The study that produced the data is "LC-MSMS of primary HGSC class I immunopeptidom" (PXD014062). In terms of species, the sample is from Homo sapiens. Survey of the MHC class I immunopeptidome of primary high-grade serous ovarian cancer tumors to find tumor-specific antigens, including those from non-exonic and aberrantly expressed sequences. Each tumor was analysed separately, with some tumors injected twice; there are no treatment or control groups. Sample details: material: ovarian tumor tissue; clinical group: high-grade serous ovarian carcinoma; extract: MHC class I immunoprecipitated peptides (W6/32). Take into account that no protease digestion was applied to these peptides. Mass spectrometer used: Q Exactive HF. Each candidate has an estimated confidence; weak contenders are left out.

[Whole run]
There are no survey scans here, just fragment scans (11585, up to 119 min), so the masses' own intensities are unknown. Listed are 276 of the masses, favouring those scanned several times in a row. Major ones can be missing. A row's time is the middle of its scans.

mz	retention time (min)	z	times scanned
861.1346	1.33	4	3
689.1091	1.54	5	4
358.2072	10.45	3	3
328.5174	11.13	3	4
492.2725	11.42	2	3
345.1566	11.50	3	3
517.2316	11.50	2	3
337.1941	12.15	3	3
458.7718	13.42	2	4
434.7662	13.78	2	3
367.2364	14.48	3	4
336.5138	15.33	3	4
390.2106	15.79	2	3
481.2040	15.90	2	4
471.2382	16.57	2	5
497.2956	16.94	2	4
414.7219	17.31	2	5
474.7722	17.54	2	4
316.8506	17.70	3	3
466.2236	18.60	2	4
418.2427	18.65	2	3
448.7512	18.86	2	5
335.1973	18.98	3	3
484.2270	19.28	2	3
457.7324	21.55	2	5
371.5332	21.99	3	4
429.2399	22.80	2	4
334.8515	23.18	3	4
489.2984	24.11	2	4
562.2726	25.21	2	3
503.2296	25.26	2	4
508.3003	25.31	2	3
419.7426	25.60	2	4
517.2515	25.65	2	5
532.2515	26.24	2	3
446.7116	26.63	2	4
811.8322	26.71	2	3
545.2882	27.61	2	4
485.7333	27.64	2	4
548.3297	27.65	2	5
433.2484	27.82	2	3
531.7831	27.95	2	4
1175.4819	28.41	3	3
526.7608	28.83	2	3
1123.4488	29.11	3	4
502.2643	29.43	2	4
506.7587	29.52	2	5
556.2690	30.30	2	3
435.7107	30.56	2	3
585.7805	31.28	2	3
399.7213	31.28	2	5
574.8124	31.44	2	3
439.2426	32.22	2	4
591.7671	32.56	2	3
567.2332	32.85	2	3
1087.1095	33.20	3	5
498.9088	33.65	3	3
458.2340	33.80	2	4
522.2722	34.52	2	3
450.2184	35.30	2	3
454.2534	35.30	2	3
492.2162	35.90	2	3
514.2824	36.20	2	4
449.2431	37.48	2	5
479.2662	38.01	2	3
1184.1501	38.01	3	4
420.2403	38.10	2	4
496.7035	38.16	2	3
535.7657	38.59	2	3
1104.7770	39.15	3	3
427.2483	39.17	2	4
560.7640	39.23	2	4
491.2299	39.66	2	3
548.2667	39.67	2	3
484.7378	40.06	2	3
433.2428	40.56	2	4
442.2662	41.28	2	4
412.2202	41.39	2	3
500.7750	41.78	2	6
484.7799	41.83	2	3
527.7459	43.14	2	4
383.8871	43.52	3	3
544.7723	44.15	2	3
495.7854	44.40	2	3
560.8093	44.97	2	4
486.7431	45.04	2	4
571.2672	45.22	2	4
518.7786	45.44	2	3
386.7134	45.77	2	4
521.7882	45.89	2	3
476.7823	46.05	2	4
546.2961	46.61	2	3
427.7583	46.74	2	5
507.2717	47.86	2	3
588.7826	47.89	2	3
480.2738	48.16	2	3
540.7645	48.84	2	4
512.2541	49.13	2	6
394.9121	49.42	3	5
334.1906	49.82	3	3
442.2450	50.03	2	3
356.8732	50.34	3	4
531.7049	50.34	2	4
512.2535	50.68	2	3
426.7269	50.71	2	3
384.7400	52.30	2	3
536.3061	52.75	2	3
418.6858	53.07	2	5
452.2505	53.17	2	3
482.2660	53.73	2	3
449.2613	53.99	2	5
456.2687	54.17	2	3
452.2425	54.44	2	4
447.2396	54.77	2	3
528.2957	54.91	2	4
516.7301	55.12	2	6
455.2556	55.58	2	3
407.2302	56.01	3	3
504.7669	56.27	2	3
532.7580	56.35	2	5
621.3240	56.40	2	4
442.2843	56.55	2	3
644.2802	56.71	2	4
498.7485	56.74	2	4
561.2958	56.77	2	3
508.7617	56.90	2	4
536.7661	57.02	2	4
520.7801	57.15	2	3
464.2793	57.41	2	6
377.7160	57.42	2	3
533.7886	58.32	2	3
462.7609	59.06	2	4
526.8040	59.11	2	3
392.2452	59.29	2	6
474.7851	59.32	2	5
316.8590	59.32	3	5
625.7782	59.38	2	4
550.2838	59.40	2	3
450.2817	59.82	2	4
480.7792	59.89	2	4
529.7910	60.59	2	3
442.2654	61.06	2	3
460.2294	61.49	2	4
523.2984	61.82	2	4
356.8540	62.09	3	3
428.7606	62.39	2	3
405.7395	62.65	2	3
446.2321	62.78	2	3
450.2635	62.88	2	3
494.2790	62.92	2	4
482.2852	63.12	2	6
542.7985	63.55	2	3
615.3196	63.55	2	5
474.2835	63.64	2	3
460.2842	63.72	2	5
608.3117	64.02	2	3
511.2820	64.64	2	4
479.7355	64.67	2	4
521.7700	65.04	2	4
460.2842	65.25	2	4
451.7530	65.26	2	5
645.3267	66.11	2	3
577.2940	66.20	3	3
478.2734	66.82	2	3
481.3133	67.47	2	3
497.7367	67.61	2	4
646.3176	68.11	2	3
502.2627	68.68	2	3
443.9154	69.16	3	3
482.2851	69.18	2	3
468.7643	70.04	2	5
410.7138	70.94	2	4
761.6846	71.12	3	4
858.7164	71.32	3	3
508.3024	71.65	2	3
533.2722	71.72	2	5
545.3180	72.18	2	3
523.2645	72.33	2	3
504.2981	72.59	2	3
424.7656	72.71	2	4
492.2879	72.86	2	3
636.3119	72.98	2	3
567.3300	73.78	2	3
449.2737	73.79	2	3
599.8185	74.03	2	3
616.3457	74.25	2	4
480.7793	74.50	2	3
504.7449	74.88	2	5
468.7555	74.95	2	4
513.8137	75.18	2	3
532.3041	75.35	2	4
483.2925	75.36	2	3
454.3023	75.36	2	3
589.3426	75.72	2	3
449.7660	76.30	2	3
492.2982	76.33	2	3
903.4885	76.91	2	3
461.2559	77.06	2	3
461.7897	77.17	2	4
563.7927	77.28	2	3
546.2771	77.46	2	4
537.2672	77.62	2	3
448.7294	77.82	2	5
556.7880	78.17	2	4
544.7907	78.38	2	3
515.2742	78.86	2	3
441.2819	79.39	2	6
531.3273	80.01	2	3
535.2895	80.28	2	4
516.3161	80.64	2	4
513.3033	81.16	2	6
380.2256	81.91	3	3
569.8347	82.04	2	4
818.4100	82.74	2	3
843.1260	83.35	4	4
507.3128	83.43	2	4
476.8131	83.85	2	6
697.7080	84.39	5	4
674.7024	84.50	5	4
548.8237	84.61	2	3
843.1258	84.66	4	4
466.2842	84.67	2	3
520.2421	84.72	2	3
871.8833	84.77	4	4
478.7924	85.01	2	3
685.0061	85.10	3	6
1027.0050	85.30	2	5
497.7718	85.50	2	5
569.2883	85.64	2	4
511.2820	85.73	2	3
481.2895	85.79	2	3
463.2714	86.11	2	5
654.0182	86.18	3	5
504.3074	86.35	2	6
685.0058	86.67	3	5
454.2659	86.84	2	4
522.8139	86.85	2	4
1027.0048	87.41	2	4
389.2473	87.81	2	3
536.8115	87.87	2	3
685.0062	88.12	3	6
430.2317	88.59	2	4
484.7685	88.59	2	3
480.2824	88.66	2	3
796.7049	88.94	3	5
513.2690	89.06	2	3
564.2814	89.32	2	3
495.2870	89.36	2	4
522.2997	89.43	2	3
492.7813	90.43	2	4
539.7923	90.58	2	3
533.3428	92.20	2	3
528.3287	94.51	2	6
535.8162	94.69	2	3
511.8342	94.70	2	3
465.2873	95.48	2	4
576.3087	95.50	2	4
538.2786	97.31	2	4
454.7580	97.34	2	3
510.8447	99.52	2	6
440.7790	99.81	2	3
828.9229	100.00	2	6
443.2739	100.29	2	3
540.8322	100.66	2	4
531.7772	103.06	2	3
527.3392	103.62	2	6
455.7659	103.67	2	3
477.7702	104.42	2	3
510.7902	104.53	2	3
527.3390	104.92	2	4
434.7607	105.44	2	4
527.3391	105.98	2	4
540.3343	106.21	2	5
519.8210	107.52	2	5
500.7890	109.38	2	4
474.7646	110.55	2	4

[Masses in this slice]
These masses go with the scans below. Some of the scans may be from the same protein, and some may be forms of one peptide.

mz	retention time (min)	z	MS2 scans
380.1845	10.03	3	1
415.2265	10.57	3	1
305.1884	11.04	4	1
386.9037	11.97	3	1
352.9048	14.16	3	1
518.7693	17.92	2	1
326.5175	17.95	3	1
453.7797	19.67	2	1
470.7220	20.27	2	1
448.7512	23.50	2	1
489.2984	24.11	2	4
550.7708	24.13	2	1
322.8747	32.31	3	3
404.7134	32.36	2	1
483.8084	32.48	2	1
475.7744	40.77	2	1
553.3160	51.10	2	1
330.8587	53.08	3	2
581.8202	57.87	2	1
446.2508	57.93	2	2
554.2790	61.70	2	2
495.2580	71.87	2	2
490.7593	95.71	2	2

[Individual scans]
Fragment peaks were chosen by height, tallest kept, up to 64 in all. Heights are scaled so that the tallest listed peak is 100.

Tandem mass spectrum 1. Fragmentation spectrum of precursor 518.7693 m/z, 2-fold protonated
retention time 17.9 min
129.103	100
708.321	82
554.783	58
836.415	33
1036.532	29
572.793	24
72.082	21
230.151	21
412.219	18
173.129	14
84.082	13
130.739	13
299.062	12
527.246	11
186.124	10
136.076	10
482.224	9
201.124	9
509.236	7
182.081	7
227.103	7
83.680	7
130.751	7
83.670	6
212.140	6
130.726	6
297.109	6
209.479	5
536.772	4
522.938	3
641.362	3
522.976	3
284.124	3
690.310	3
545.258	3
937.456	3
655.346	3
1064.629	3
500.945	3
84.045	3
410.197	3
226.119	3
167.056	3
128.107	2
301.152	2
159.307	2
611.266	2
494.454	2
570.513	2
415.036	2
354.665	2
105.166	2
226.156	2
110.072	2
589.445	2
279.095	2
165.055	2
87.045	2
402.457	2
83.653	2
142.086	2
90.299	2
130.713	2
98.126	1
Candidate peptides:
1. VTKPEGKDY | very high
Annotation: 182.081 is y1, 297.109 is y2, 482.224 is y4, 611.266 is y5, 708.321 is y6, 354.665 is y6^2+, 836.415 is y7, 937.456 is y8, 201.124 is b2, 279.095 is y2-H2O, 690.310 is y6-H2O, 410.197 is y7-NH3^2+, 173.129 is a2, 1036.532 is p, 284.124 is int PEG, 301.152 is int GKD, 412.219 is int KPEG, 527.246 is int PEGKD, 72.082 is imm. V, 84.045 is imm. E-H2O, 84.082 is imm. K-NH3, 136.076 is imm. Y

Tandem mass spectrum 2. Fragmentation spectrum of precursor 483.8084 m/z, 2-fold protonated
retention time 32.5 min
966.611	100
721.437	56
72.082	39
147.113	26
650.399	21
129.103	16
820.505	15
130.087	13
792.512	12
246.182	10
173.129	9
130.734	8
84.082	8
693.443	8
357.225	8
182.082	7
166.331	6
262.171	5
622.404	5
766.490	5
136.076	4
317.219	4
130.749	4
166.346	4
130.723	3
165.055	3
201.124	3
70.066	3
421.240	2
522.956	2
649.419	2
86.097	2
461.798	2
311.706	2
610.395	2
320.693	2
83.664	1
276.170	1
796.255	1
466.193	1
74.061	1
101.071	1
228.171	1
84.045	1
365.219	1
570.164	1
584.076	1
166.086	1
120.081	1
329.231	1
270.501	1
Candidate peptides:
1. TVRPPVAVK | very high
Annotation: 147.113 is y1, 246.182 is y2, 317.219 is y3, 610.395 is y6, 766.490 is y7, 201.124 is b2, 357.225 is b3, 276.170 is b5^2+, 650.399 is b6, 721.437 is b7, 820.505 is b8, 129.103 is y1-H2O, 130.087 is y1-NH3, 228.171 is y2-H2O, 74.061 is a1, 173.129 is a2, 329.231 is a3, 622.404 is a6, 693.443 is a7, 792.512 is a8, 966.611 is p, 365.219 is int PPVA, 70.066 is imm. P, 72.082 is imm. V, 84.082 is imm. K-NH3

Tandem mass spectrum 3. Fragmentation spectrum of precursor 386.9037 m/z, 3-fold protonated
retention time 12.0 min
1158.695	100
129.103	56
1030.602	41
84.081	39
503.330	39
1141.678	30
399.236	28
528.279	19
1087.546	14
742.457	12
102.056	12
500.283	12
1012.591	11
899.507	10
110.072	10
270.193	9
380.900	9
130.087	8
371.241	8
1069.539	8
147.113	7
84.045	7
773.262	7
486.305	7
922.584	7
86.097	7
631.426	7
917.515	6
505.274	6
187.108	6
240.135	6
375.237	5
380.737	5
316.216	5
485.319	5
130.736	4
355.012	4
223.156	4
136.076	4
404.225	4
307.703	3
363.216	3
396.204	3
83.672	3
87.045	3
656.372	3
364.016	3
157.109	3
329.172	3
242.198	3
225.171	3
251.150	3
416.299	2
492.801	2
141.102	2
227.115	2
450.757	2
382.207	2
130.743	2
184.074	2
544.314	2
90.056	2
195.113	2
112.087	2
Candidate peptides:
1. RLEEKSRIK | high
Annotation: 147.113 is y1, 416.299 is y3, 503.330 is y4, 631.426 is y5, 316.216 is y5^2+, 380.737 is y6^2+, 270.193 is b2, 399.236 is b3, 528.279 is b4, 656.372 is b5, 899.507 is b7, 1012.591 is b8, 129.103 is y1-H2O, 130.087 is y1-NH3, 485.319 is y4-H2O, 486.305 is y4-NH3, 307.703 is y5-NH3^2+, 742.457 is y6-H2O, 492.801 is y8-H2O^2+, 382.207 is b3-NH3, 242.198 is a2, 371.241 is a3, 500.283 is a4, 380.900 is p-H2O^3+, 1158.695 is p, 84.045 is imm. E-H2O, 84.081 is imm. K-NH3, 86.097 is imm. L/I, 102.056 is imm. E, 112.087 is imm. R-NH3
Another precursor seems to contribute: APREAETSRAA, charge 3, m/z 386.87; its peaks: 90.056 is y1, 404.225 is y4, 505.274 is y5, 1069.539 is b10, 1087.546 is y10

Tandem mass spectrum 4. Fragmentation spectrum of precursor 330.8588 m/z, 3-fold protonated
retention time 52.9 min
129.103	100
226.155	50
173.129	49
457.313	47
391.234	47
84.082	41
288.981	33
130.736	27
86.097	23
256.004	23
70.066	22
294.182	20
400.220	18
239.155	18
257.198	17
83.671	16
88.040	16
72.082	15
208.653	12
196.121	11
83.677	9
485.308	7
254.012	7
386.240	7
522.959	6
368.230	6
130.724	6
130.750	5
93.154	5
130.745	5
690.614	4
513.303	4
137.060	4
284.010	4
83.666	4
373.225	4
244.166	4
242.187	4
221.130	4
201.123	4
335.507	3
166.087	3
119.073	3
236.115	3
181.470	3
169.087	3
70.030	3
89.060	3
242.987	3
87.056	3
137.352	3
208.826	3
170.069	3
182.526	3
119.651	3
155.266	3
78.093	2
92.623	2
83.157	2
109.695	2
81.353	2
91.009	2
Candidate peptides:
1. SLKGVDPKF | very high
Annotation: 166.087 is y1, 294.182 is y2, 391.234 is y3, 196.121 is y3^2+, 201.123 is b2, 386.240 is b4, 485.308 is b5, 373.225 is y3-H2O, 368.230 is b4-H2O, 173.129 is a2, 457.313 is a5, 400.220 is int KGVD, 70.066 is imm. P, 72.082 is imm. V, 84.082 is imm. K-NH3, 86.097 is imm. L/I, 88.040 is imm. D

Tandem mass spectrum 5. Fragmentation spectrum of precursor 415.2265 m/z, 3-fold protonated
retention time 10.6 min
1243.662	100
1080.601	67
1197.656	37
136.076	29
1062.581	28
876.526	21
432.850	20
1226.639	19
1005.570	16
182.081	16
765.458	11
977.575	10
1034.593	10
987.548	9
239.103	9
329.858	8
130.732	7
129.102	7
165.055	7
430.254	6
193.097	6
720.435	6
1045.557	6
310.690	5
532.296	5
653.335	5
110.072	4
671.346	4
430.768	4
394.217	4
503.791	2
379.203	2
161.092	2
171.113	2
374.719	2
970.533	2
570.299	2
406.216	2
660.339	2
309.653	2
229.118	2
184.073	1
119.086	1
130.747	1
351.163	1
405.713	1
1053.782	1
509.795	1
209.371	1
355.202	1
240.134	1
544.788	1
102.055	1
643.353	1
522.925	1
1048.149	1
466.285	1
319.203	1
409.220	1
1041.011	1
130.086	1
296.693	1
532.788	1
Candidate peptides:
1. RLRGHQKEGY | very high
Annotation: 182.081 is y1, 239.103 is y2, 310.690 is b5^2+, 374.719 is b6^2+, 876.526 is b7, 1005.570 is b8, 1062.581 is b9, 466.285 is b4-NH3, 430.254 is b7-NH3^2+, 987.548 is b8-H2O, 1045.557 is b9-NH3, 977.575 is a8, 1034.593 is a9, 409.220 is p-H2O^3+, 1243.662 is p, 394.217 is int HQK, 102.055 is imm. E, 110.072 is imm. H, 136.076 is imm. Y

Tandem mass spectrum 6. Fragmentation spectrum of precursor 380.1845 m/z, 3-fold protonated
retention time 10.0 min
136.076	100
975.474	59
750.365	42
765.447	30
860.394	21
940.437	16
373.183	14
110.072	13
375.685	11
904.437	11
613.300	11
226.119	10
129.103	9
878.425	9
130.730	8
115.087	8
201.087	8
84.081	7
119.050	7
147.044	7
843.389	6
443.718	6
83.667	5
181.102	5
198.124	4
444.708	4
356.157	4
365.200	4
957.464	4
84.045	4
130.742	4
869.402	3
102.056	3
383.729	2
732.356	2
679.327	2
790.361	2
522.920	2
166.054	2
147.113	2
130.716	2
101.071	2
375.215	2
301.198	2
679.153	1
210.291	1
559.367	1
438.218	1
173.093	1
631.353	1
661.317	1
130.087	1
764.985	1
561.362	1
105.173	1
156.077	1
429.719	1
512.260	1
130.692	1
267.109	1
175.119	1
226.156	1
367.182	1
Candidate peptides:
1. YPQHTRHEA | very high
Annotation: 356.157 is y3, 512.260 is y4, 613.300 is y5, 750.365 is y6, 375.685 is y6^2+, 878.425 is y7, 975.474 is y8, 201.087 is y2-H2O, 732.356 is y6-H2O, 957.464 is y8-H2O, 198.124 is int PQ-CO, 226.119 is int PQ, 267.109 is int HE, 84.045 is imm. E-H2O, 101.071 is imm. Q, 102.056 is imm. E, 110.072 is imm. H, 136.076 is imm. Y

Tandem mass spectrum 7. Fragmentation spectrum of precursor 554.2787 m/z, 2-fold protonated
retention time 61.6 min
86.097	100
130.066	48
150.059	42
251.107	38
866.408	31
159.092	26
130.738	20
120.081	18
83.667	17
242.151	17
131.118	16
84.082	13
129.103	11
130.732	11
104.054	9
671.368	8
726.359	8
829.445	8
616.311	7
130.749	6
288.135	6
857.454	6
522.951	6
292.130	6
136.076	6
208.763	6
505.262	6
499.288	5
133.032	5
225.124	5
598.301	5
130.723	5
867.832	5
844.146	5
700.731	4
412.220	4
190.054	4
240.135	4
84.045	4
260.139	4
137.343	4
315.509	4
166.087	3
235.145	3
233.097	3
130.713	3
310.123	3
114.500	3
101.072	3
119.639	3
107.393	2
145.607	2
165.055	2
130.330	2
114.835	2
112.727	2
Candidate peptides:
1. IQKEATWTM | very high
Annotation: 150.059 is y1, 251.107 is y2, 866.408 is y7, 242.151 is b2, 499.288 is b4, 671.368 is b6, 857.454 is b7, 233.097 is y2-H2O, 225.124 is b2-NH3, 260.139 is int TW-CO, 288.135 is int TW, 84.045 is imm. E-H2O, 84.082 is imm. K-NH3, 86.097 is imm. L/I, 101.072 is imm. Q, 104.054 is imm. M, 159.092 is imm. W

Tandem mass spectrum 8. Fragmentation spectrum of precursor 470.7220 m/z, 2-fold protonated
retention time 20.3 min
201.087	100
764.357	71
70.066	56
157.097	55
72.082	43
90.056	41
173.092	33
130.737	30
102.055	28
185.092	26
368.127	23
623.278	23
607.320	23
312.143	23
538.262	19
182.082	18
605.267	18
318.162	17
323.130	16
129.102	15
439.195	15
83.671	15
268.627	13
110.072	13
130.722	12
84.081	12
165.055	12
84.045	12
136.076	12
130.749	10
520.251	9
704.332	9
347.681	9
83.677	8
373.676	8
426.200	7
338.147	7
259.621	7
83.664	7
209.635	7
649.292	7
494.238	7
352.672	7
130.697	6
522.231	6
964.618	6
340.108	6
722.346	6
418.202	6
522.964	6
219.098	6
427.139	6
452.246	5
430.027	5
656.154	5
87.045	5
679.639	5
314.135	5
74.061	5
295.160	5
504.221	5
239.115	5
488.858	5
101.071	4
Candidate peptides:
1. SPEAHTVEA | very high
Annotation: 90.056 is y1, 219.098 is y2, 318.162 is y3, 185.092 is b2, 314.135 is b3, 522.231 is b5, 623.278 is b6, 312.143 is b6^2+, 722.346 is b7, 426.200 is b8^2+, 201.087 is y2-H2O, 538.262 is y5-H2O, 418.202 is y8-H2O^2+, 504.221 is b5-H2O, 605.267 is b6-H2O, 704.332 is b7-H2O, 352.672 is b7-H2O^2+, 157.097 is a2, 494.238 is a5, 239.115 is int HT, 338.147 is int EAH, 439.195 is int EAHT, 70.066 is imm. P, 72.082 is imm. V, 74.061 is imm. T, 84.045 is imm. E-H2O, 102.055 is imm. E, 110.072 is imm. H

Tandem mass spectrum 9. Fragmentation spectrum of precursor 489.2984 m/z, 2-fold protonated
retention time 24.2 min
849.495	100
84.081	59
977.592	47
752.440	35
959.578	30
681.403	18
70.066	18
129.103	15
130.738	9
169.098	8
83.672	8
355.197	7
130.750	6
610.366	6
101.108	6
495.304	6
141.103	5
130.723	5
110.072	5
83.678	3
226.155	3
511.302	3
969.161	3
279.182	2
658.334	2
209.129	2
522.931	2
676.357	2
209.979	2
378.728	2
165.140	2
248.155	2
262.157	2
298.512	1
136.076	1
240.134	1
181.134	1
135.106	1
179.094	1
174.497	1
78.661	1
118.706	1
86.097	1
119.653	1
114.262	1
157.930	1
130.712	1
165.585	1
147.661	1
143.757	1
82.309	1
Candidate peptides:
1. KPAAVRPPAA | very high
Annotation: 355.197 is y4, 511.302 is y5, 610.366 is y6, 681.403 is y7, 752.440 is y8, 849.495 is y9, 226.155 is b2, 240.134 is y3-H2O, 209.129 is b2-NH3, 279.182 is b3-H2O, 101.108 is a1, 977.592 is p, 141.103 is int PA-CO, 169.098 is int PA, 495.304 is int PAAVR, 70.066 is imm. P, 84.081 is imm. K-NH3

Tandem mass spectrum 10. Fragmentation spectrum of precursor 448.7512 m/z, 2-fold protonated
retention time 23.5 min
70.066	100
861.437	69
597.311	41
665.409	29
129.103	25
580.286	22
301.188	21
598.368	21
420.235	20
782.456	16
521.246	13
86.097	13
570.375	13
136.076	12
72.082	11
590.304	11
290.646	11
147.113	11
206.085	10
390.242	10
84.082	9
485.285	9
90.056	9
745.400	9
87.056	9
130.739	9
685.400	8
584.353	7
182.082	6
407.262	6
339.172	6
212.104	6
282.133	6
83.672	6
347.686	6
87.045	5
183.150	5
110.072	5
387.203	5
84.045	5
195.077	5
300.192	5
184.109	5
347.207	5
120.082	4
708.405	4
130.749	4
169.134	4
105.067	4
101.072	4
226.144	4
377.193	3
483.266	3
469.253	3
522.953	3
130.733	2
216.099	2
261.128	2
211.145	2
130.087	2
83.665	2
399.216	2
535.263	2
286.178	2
Candidate peptides:
1. NPTRQPLA | very high
Annotation: 90.056 is y1, 300.192 is y3, 584.353 is y5, 685.400 is y6, 782.456 is y7, 212.104 is b2, 469.253 is b4, 597.311 is b5, 347.686 is b6^2+, 195.077 is b2-NH3, 580.286 is b5-NH3, 290.646 is b5-NH3^2+, 339.172 is b6-NH3^2+, 87.056 is a1, 184.109 is a2, 483.266 is int PTRQ, 70.066 is imm. P, 84.045 is imm. Q-NH3, 86.097 is imm. L/I, 101.072 is imm. Q

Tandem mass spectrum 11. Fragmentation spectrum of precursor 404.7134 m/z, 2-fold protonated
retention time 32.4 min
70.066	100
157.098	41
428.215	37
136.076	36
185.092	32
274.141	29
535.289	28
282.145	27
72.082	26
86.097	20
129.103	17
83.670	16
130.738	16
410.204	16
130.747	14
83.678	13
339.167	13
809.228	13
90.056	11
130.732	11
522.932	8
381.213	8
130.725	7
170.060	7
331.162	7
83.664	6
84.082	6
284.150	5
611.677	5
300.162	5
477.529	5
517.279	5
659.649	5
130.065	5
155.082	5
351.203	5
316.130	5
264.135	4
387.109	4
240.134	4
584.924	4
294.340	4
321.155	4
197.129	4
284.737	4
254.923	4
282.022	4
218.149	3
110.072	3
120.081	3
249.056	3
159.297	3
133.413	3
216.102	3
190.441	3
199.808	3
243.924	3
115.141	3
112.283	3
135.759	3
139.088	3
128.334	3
Candidate peptides:
1. SPPVPGPSA | very high
Annotation: 90.056 is y1, 274.141 is y3, 331.162 is y4, 428.215 is y5, 185.092 is b2, 282.145 is b3, 381.213 is b4, 535.289 is b6, 410.204 is y5-H2O, 264.135 is b3-H2O, 517.279 is b6-H2O, 157.098 is a2, 155.082 is int PG, 197.129 is int PV, 339.167 is int PGPS, 351.203 is int PVPG, 70.066 is imm. P, 72.082 is imm. V

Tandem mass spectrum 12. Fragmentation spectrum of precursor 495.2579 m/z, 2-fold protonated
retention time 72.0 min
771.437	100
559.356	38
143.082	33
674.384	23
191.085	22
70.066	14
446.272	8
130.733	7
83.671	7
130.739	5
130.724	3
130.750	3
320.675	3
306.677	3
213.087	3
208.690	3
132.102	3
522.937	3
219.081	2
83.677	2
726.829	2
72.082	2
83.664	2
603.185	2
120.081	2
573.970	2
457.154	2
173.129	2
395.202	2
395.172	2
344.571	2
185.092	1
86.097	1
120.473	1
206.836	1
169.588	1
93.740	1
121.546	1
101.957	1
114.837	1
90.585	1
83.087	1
Candidate peptides:
1. SMPDIRSAL | very high
Annotation: 132.102 is y1, 446.272 is y4, 559.356 is y5, 674.384 is y6, 771.437 is y7, 219.081 is b2, 191.085 is a2, 185.092 is int PD-CO, 213.087 is int PD, 70.066 is imm. P, 86.097 is imm. L/I

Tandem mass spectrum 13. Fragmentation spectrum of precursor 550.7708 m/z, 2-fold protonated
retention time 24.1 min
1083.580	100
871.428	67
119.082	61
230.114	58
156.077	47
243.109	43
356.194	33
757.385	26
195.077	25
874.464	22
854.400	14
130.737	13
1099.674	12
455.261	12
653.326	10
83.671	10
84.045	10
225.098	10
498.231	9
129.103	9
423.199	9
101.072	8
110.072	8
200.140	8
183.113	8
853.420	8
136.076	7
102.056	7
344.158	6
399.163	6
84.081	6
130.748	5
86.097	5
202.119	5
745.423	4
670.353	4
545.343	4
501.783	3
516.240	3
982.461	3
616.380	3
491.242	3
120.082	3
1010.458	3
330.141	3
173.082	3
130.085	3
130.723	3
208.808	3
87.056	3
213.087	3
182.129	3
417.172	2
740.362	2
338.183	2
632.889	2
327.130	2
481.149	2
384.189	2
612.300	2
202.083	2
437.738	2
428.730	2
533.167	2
Candidate peptides:
1. TQNSQSVLSH | very high
Annotation: 156.077 is y1, 243.109 is y2, 356.194 is y3, 455.261 is y4, 670.353 is y6, 757.385 is y7, 871.428 is y8, 230.114 is b2, 344.158 is b3, 225.098 is y2-H2O, 338.183 is y3-H2O, 653.326 is y6-NH3, 740.362 is y7-NH3, 853.420 is y8-H2O, 854.400 is y8-NH3, 982.461 is y9-NH3, 491.242 is y9-H2O^2+, 213.087 is b2-NH3, 327.130 is b3-NH3, 202.119 is a2, 202.083 is int NS, 330.141 is int QNS, 417.172 is int NSQS, 84.045 is imm. Q-NH3, 86.097 is imm. L/I, 87.056 is imm. N, 101.072 is imm. Q, 110.072 is imm. H

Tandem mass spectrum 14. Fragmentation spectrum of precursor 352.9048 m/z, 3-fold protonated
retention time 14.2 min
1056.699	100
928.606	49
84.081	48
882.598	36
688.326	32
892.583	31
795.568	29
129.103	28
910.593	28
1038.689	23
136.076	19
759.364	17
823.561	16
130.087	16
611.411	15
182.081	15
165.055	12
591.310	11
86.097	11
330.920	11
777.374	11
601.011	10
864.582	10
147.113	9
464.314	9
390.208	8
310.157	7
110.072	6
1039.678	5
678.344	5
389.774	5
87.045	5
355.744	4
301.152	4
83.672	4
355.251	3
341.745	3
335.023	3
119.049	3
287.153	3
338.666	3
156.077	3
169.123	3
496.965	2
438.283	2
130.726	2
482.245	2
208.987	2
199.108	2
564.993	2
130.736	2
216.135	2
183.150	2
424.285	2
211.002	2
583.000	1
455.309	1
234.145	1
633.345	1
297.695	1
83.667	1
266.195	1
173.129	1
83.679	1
Candidate peptides:
1. RLGKRVLSK | high
Annotation: 147.113 is y1, 234.145 is y2, 455.309 is b4, 611.411 is b5, 355.744 is b6^2+, 823.561 is b7, 910.593 is b8, 129.103 is y1-H2O, 130.087 is y1-NH3, 216.135 is y2-H2O, 438.283 is b4-NH3, 297.695 is b5-NH3^2+, 892.583 is b8-H2O, 795.568 is a7, 882.598 is a8, 1056.699 is p, 84.081 is imm. K-NH3, 86.097 is imm. L/I

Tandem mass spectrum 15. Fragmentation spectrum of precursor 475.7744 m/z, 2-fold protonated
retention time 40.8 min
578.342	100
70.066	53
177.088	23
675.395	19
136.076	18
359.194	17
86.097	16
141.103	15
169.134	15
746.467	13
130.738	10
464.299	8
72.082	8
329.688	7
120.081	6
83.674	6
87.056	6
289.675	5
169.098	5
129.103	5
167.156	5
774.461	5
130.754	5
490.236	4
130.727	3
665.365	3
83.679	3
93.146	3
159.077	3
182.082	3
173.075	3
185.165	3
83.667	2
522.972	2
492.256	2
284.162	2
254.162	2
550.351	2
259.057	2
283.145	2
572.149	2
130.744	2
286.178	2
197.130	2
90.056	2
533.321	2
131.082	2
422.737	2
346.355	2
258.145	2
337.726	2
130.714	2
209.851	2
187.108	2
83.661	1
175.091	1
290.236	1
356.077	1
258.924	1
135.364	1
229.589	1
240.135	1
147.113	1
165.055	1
Candidate peptides:
1. RPPLNPVSA | very high
Annotation: 90.056 is y1, 177.088 is y2, 254.162 is b2, 464.299 is b4, 578.342 is b5, 289.675 is b5^2+, 675.395 is b6, 774.461 is b7, 159.077 is y2-H2O, 258.145 is y3-H2O, 329.688 is b6-NH3^2+, 422.737 is b8-NH3^2+, 550.351 is a5, 746.467 is a7, 169.098 is int VS-H2O, 169.134 is int PV-CO, 187.108 is int VS, 197.130 is int PV, 284.162 is int PVS, 70.066 is imm. P, 72.082 is imm. V, 86.097 is imm. L/I, 87.056 is imm. N

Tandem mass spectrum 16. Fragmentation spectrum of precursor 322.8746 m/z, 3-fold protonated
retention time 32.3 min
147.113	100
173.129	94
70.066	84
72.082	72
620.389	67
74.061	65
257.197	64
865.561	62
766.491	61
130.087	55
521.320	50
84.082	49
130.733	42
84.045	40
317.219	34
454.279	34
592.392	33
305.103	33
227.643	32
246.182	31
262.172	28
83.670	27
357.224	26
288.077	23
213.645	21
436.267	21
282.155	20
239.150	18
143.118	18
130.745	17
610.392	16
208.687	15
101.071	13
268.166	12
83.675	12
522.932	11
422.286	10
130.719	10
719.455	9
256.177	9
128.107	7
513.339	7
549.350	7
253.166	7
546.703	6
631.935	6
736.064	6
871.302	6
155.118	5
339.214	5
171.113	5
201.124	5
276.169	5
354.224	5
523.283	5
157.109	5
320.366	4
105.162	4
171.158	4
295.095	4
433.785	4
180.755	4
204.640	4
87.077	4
The same neutral mass as scan 2, at another charge and at about the same time. Shared peaks include that scan's b2, b3, b5^2+, y1, y2, y3, y6 and y7.
Candidate peptides:
1. TVRPPVAVK | very high
Annotation: 147.113 is y1, 74.061 is y1^2+, 246.182 is y2, 317.219 is y3, 513.339 is y5, 610.392 is y6, 766.491 is y7, 865.561 is y8, 201.124 is b2, 357.224 is b3, 454.279 is b4, 227.643 is b4^2+, 276.169 is b5^2+, 130.087 is y1-NH3, 339.214 is b3-H2O, 436.267 is b4-H2O, 173.129 is a2, 143.118 is int VA-CO, 171.113 is int VA, 256.177 is int VR, 268.166 is int PVA, 70.066 is imm. P, 72.082 is imm. V, 84.082 is imm. K-NH3

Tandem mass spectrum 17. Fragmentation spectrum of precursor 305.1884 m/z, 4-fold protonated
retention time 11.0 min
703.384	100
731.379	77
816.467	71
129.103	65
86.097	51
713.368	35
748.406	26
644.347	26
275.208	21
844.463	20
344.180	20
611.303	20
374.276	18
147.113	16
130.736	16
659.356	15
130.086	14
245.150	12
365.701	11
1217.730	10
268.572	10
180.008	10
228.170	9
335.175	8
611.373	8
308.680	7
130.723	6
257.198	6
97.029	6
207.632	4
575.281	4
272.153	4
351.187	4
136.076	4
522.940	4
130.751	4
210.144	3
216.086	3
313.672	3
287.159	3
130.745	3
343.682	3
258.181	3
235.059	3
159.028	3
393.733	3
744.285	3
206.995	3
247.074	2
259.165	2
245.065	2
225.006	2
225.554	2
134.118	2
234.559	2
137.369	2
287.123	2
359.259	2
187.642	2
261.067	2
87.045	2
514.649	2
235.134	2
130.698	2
Candidate peptides:
1. RTRETSIVKK | very high
Annotation: 147.113 is y1, 275.208 is y2, 374.276 is y3, 187.642 is y3^2+, 207.632 is b3^2+, 272.153 is b4^2+, 644.347 is b5, 731.379 is b6, 844.463 is b7, 129.103 is y1-H2O, 130.086 is y1-NH3, 257.198 is y2-H2O, 258.181 is y2-NH3, 313.672 is b5-H2O^2+, 713.368 is b6-H2O, 703.384 is a6, 816.467 is a7, 1217.730 is p, 86.097 is imm. L/I

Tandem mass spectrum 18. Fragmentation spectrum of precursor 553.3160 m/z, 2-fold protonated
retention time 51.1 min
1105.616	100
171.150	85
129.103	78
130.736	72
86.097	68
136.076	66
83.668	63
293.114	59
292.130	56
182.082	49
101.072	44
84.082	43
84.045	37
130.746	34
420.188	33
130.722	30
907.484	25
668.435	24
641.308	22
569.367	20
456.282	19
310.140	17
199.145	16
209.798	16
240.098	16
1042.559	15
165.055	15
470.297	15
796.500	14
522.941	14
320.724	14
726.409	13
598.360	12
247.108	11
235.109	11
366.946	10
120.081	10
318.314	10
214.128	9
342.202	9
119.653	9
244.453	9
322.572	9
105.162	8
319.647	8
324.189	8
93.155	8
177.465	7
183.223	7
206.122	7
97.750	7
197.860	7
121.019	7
Candidate peptides:
1. VVKELVQQY | very high
Annotation: 182.082 is y1, 310.140 is y2, 907.484 is y7, 199.145 is b2, 456.282 is b4, 569.367 is b5, 668.435 is b6, 796.500 is b7, 292.130 is y2-H2O, 293.114 is y2-NH3, 420.188 is y3-H2O, 171.150 is a2, 342.202 is int ELV, 470.297 is int VKEL, 84.045 is imm. E-H2O, 84.082 is imm. K-NH3, 86.097 is imm. L/I, 101.072 is imm. Q, 136.076 is imm. Y

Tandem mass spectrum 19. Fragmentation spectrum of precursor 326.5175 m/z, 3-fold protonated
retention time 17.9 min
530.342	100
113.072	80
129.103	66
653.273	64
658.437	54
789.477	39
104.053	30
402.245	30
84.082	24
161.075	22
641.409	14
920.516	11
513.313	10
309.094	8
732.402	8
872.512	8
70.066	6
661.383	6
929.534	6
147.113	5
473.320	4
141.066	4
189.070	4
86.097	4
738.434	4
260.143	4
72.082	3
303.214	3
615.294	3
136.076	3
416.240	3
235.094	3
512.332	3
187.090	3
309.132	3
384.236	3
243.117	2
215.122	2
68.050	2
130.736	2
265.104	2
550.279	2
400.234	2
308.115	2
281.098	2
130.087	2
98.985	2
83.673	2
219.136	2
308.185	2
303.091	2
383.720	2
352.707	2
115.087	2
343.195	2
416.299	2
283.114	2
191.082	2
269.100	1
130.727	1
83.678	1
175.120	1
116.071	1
Candidate peptides:
1. GMMKGGIRK | very high
Annotation: 147.113 is y1, 303.214 is y2, 416.299 is y3, 473.320 is y4, 530.342 is y5, 658.437 is y6, 789.477 is y7, 920.516 is y8, 189.070 is b2, 129.103 is y1-H2O, 130.087 is y1-NH3, 513.313 is y5-NH3, 641.409 is y6-NH3, 161.075 is a2, 260.143 is int MK, 384.236 is int GGIR, 84.082 is imm. K-NH3, 86.097 is imm. L/I, 104.053 is imm. M

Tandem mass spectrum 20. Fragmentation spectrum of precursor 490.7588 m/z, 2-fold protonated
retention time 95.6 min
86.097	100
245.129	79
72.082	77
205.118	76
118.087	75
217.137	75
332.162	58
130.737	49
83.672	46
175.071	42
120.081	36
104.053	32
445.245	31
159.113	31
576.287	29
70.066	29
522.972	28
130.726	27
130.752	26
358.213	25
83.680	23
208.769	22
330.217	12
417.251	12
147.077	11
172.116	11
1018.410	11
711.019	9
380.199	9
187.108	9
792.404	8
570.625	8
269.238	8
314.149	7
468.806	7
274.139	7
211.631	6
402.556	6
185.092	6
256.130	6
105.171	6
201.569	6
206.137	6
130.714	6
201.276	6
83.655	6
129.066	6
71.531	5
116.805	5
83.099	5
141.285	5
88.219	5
Candidate peptides:
1. MLSPFISSV | very high
Annotation: 118.087 is y1, 205.118 is y2, 245.129 is b2, 332.162 is b3, 576.287 is b5, 187.108 is y2-H2O, 274.139 is y3-H2O, 314.149 is b3-H2O, 217.137 is a2, 147.077 is int SS-CO, 175.071 is int SS, 185.092 is int SP, 358.213 is int PFI, 445.245 is int LSPF, 70.066 is imm. P, 72.082 is imm. V, 86.097 is imm. L/I, 104.053 is imm. M, 120.081 is imm. F

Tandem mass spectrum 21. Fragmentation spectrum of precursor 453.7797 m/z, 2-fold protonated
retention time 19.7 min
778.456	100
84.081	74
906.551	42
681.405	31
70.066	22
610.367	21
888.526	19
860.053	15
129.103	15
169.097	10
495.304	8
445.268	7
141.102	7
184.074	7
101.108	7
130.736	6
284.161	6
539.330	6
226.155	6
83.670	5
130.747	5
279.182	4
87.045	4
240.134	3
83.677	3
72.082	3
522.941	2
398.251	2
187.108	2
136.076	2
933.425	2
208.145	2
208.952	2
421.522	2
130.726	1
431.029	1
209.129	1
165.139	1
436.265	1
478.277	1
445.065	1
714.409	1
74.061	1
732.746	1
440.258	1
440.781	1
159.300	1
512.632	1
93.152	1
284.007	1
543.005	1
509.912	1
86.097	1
Relative to scan 9, this peptide measures about 71.04 Da lighter. Recurring here: that scan's b2. Shifted by that mass: that scan's y4 to 284.161 (y3 here), y5 to 440.258 (y4 here), y6 to 539.330 (y5 here), y7 to 610.367 (y6 here), y8 to 681.405 (y7 here).
Candidate peptides:
1. KPAAVRPPA | very high
Annotation: 187.108 is y2, 284.161 is y3, 440.258 is y4, 539.330 is y5, 610.367 is y6, 681.405 is y7, 778.456 is y8, 226.155 is b2, 169.097 is y2-H2O, 208.145 is b2-H2O, 209.129 is b2-NH3, 279.182 is b3-H2O, 101.108 is a1, 445.268 is p-NH3^2+, 906.551 is p, 240.134 is int PAA, 398.251 is int AAVR, 495.304 is int PAAVR, 70.066 is imm. P, 72.082 is imm. V, 84.081 is imm. K-NH3

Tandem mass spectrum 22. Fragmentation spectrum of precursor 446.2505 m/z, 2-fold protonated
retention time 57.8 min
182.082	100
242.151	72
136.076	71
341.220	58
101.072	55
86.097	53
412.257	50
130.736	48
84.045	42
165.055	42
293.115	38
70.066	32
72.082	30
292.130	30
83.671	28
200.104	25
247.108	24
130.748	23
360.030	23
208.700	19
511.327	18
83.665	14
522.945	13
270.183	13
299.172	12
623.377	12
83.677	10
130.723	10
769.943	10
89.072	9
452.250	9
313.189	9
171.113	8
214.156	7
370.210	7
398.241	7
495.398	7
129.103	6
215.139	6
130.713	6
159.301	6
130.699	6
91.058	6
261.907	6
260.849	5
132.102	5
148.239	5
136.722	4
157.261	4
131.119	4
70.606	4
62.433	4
Candidate peptides:
1. IQVAVAQY | high
Annotation: 182.082 is y1, 242.151 is b2, 341.220 is b3, 412.257 is b4, 511.327 is b5, 292.130 is y2-H2O, 293.115 is y2-NH3, 214.156 is a2, 171.113 is int VA, 200.104 is int AQ, 270.183 is int VAV, 299.172 is int QVA, 370.210 is int AVAQ, 398.241 is int QVAV, 72.082 is imm. V, 84.045 is imm. Q-NH3, 86.097 is imm. L/I, 101.072 is imm. Q, 136.076 is imm. Y

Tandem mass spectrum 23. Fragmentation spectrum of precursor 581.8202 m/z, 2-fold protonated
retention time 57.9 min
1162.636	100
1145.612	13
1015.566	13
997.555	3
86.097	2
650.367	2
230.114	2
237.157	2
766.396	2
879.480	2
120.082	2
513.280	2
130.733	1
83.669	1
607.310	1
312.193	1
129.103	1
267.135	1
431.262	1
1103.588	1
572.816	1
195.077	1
Candidate peptides:
1. RQLDRNLTF | high
Annotation: 267.135 is y2, 650.367 is y5, 513.280 is b4, 997.555 is b8, 766.396 is b6-NH3, 879.480 is b7-NH3, 572.816 is p-H2O^2+, 1162.636 is p, 86.097 is imm. L/I, 120.082 is imm. F

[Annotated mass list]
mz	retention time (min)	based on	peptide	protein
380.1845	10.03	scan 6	YPQHTRHEA	MEF2C
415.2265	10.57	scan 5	RLRGHQKEGY	RBBP7 (or a close relative)
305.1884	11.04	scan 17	RTRETSIVKK	RASA4 (or a close relative)
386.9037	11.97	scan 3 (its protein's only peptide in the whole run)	RLEEKSRIK	PTPRS (rests on one peptide)
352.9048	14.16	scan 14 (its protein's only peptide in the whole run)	RLGKRVLSK	PPP1R14A (rests on one peptide)
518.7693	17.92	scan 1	VTKPEGKDY	RBBP7
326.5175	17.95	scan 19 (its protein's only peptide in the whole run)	GMMKGGIRK	ESR1 (rests on one peptide)
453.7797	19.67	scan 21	KPAAVRPPA	COL6A3
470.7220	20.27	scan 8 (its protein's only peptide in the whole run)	SPEAHTVEA	TOX4 (rests on one peptide)
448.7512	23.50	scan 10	NPTRQPLA	ILF2
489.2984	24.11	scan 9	KPAAVRPPAA	COL6A3
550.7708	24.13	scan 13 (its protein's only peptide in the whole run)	TQNSQSVLSH	GPSM2 (rests on one peptide)
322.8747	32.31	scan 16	TVRPPVAVK	COL6A3
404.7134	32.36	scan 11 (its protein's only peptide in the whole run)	SPPVPGPSA	FBXO28 (rests on one peptide)
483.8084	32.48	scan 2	TVRPPVAVK	COL6A3
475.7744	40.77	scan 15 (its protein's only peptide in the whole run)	RPPLNPVSA	SPIRE1 (rests on one peptide)
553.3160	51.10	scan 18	VVKELVQQY	BABAM2
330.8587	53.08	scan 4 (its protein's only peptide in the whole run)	SLKGVDPKF	RPL29 (rests on one peptide)
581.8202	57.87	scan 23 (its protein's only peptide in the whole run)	RQLDRNLTF	CYBB (rests on one peptide)
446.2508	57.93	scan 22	IQVAVAQY	COL6A3
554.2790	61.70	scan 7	IQKEATWTM	KPNA2
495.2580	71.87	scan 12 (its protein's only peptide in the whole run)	SMPDIRSAL	OLFML2B (rests on one peptide)
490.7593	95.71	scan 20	MLSPFISSV	BABAM2

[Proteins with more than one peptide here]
- Scans 1 and 5: 2 peptides of Histone-binding protein RBBP7 (RBBP7, Q16576). These scans cover residues 52-60 and 171-180 of its 425 residues. 1 of the peptides could also come from a close relative.
- Scans 2, 9, 16, 21 and 22: 4 peptides of Collagen alpha-3(VI) chain (COL6A3, P12111). These scans cover residues 482-489, 2929-2937 and 2948-2957 of its 3177 residues.
- Scans 18 and 20: 2 peptides of BRISC and BRCA1-A complex member 2 (BABAM2, Q9NXR7). These scans cover residues 13-21 and 116-124 of its 383 residues.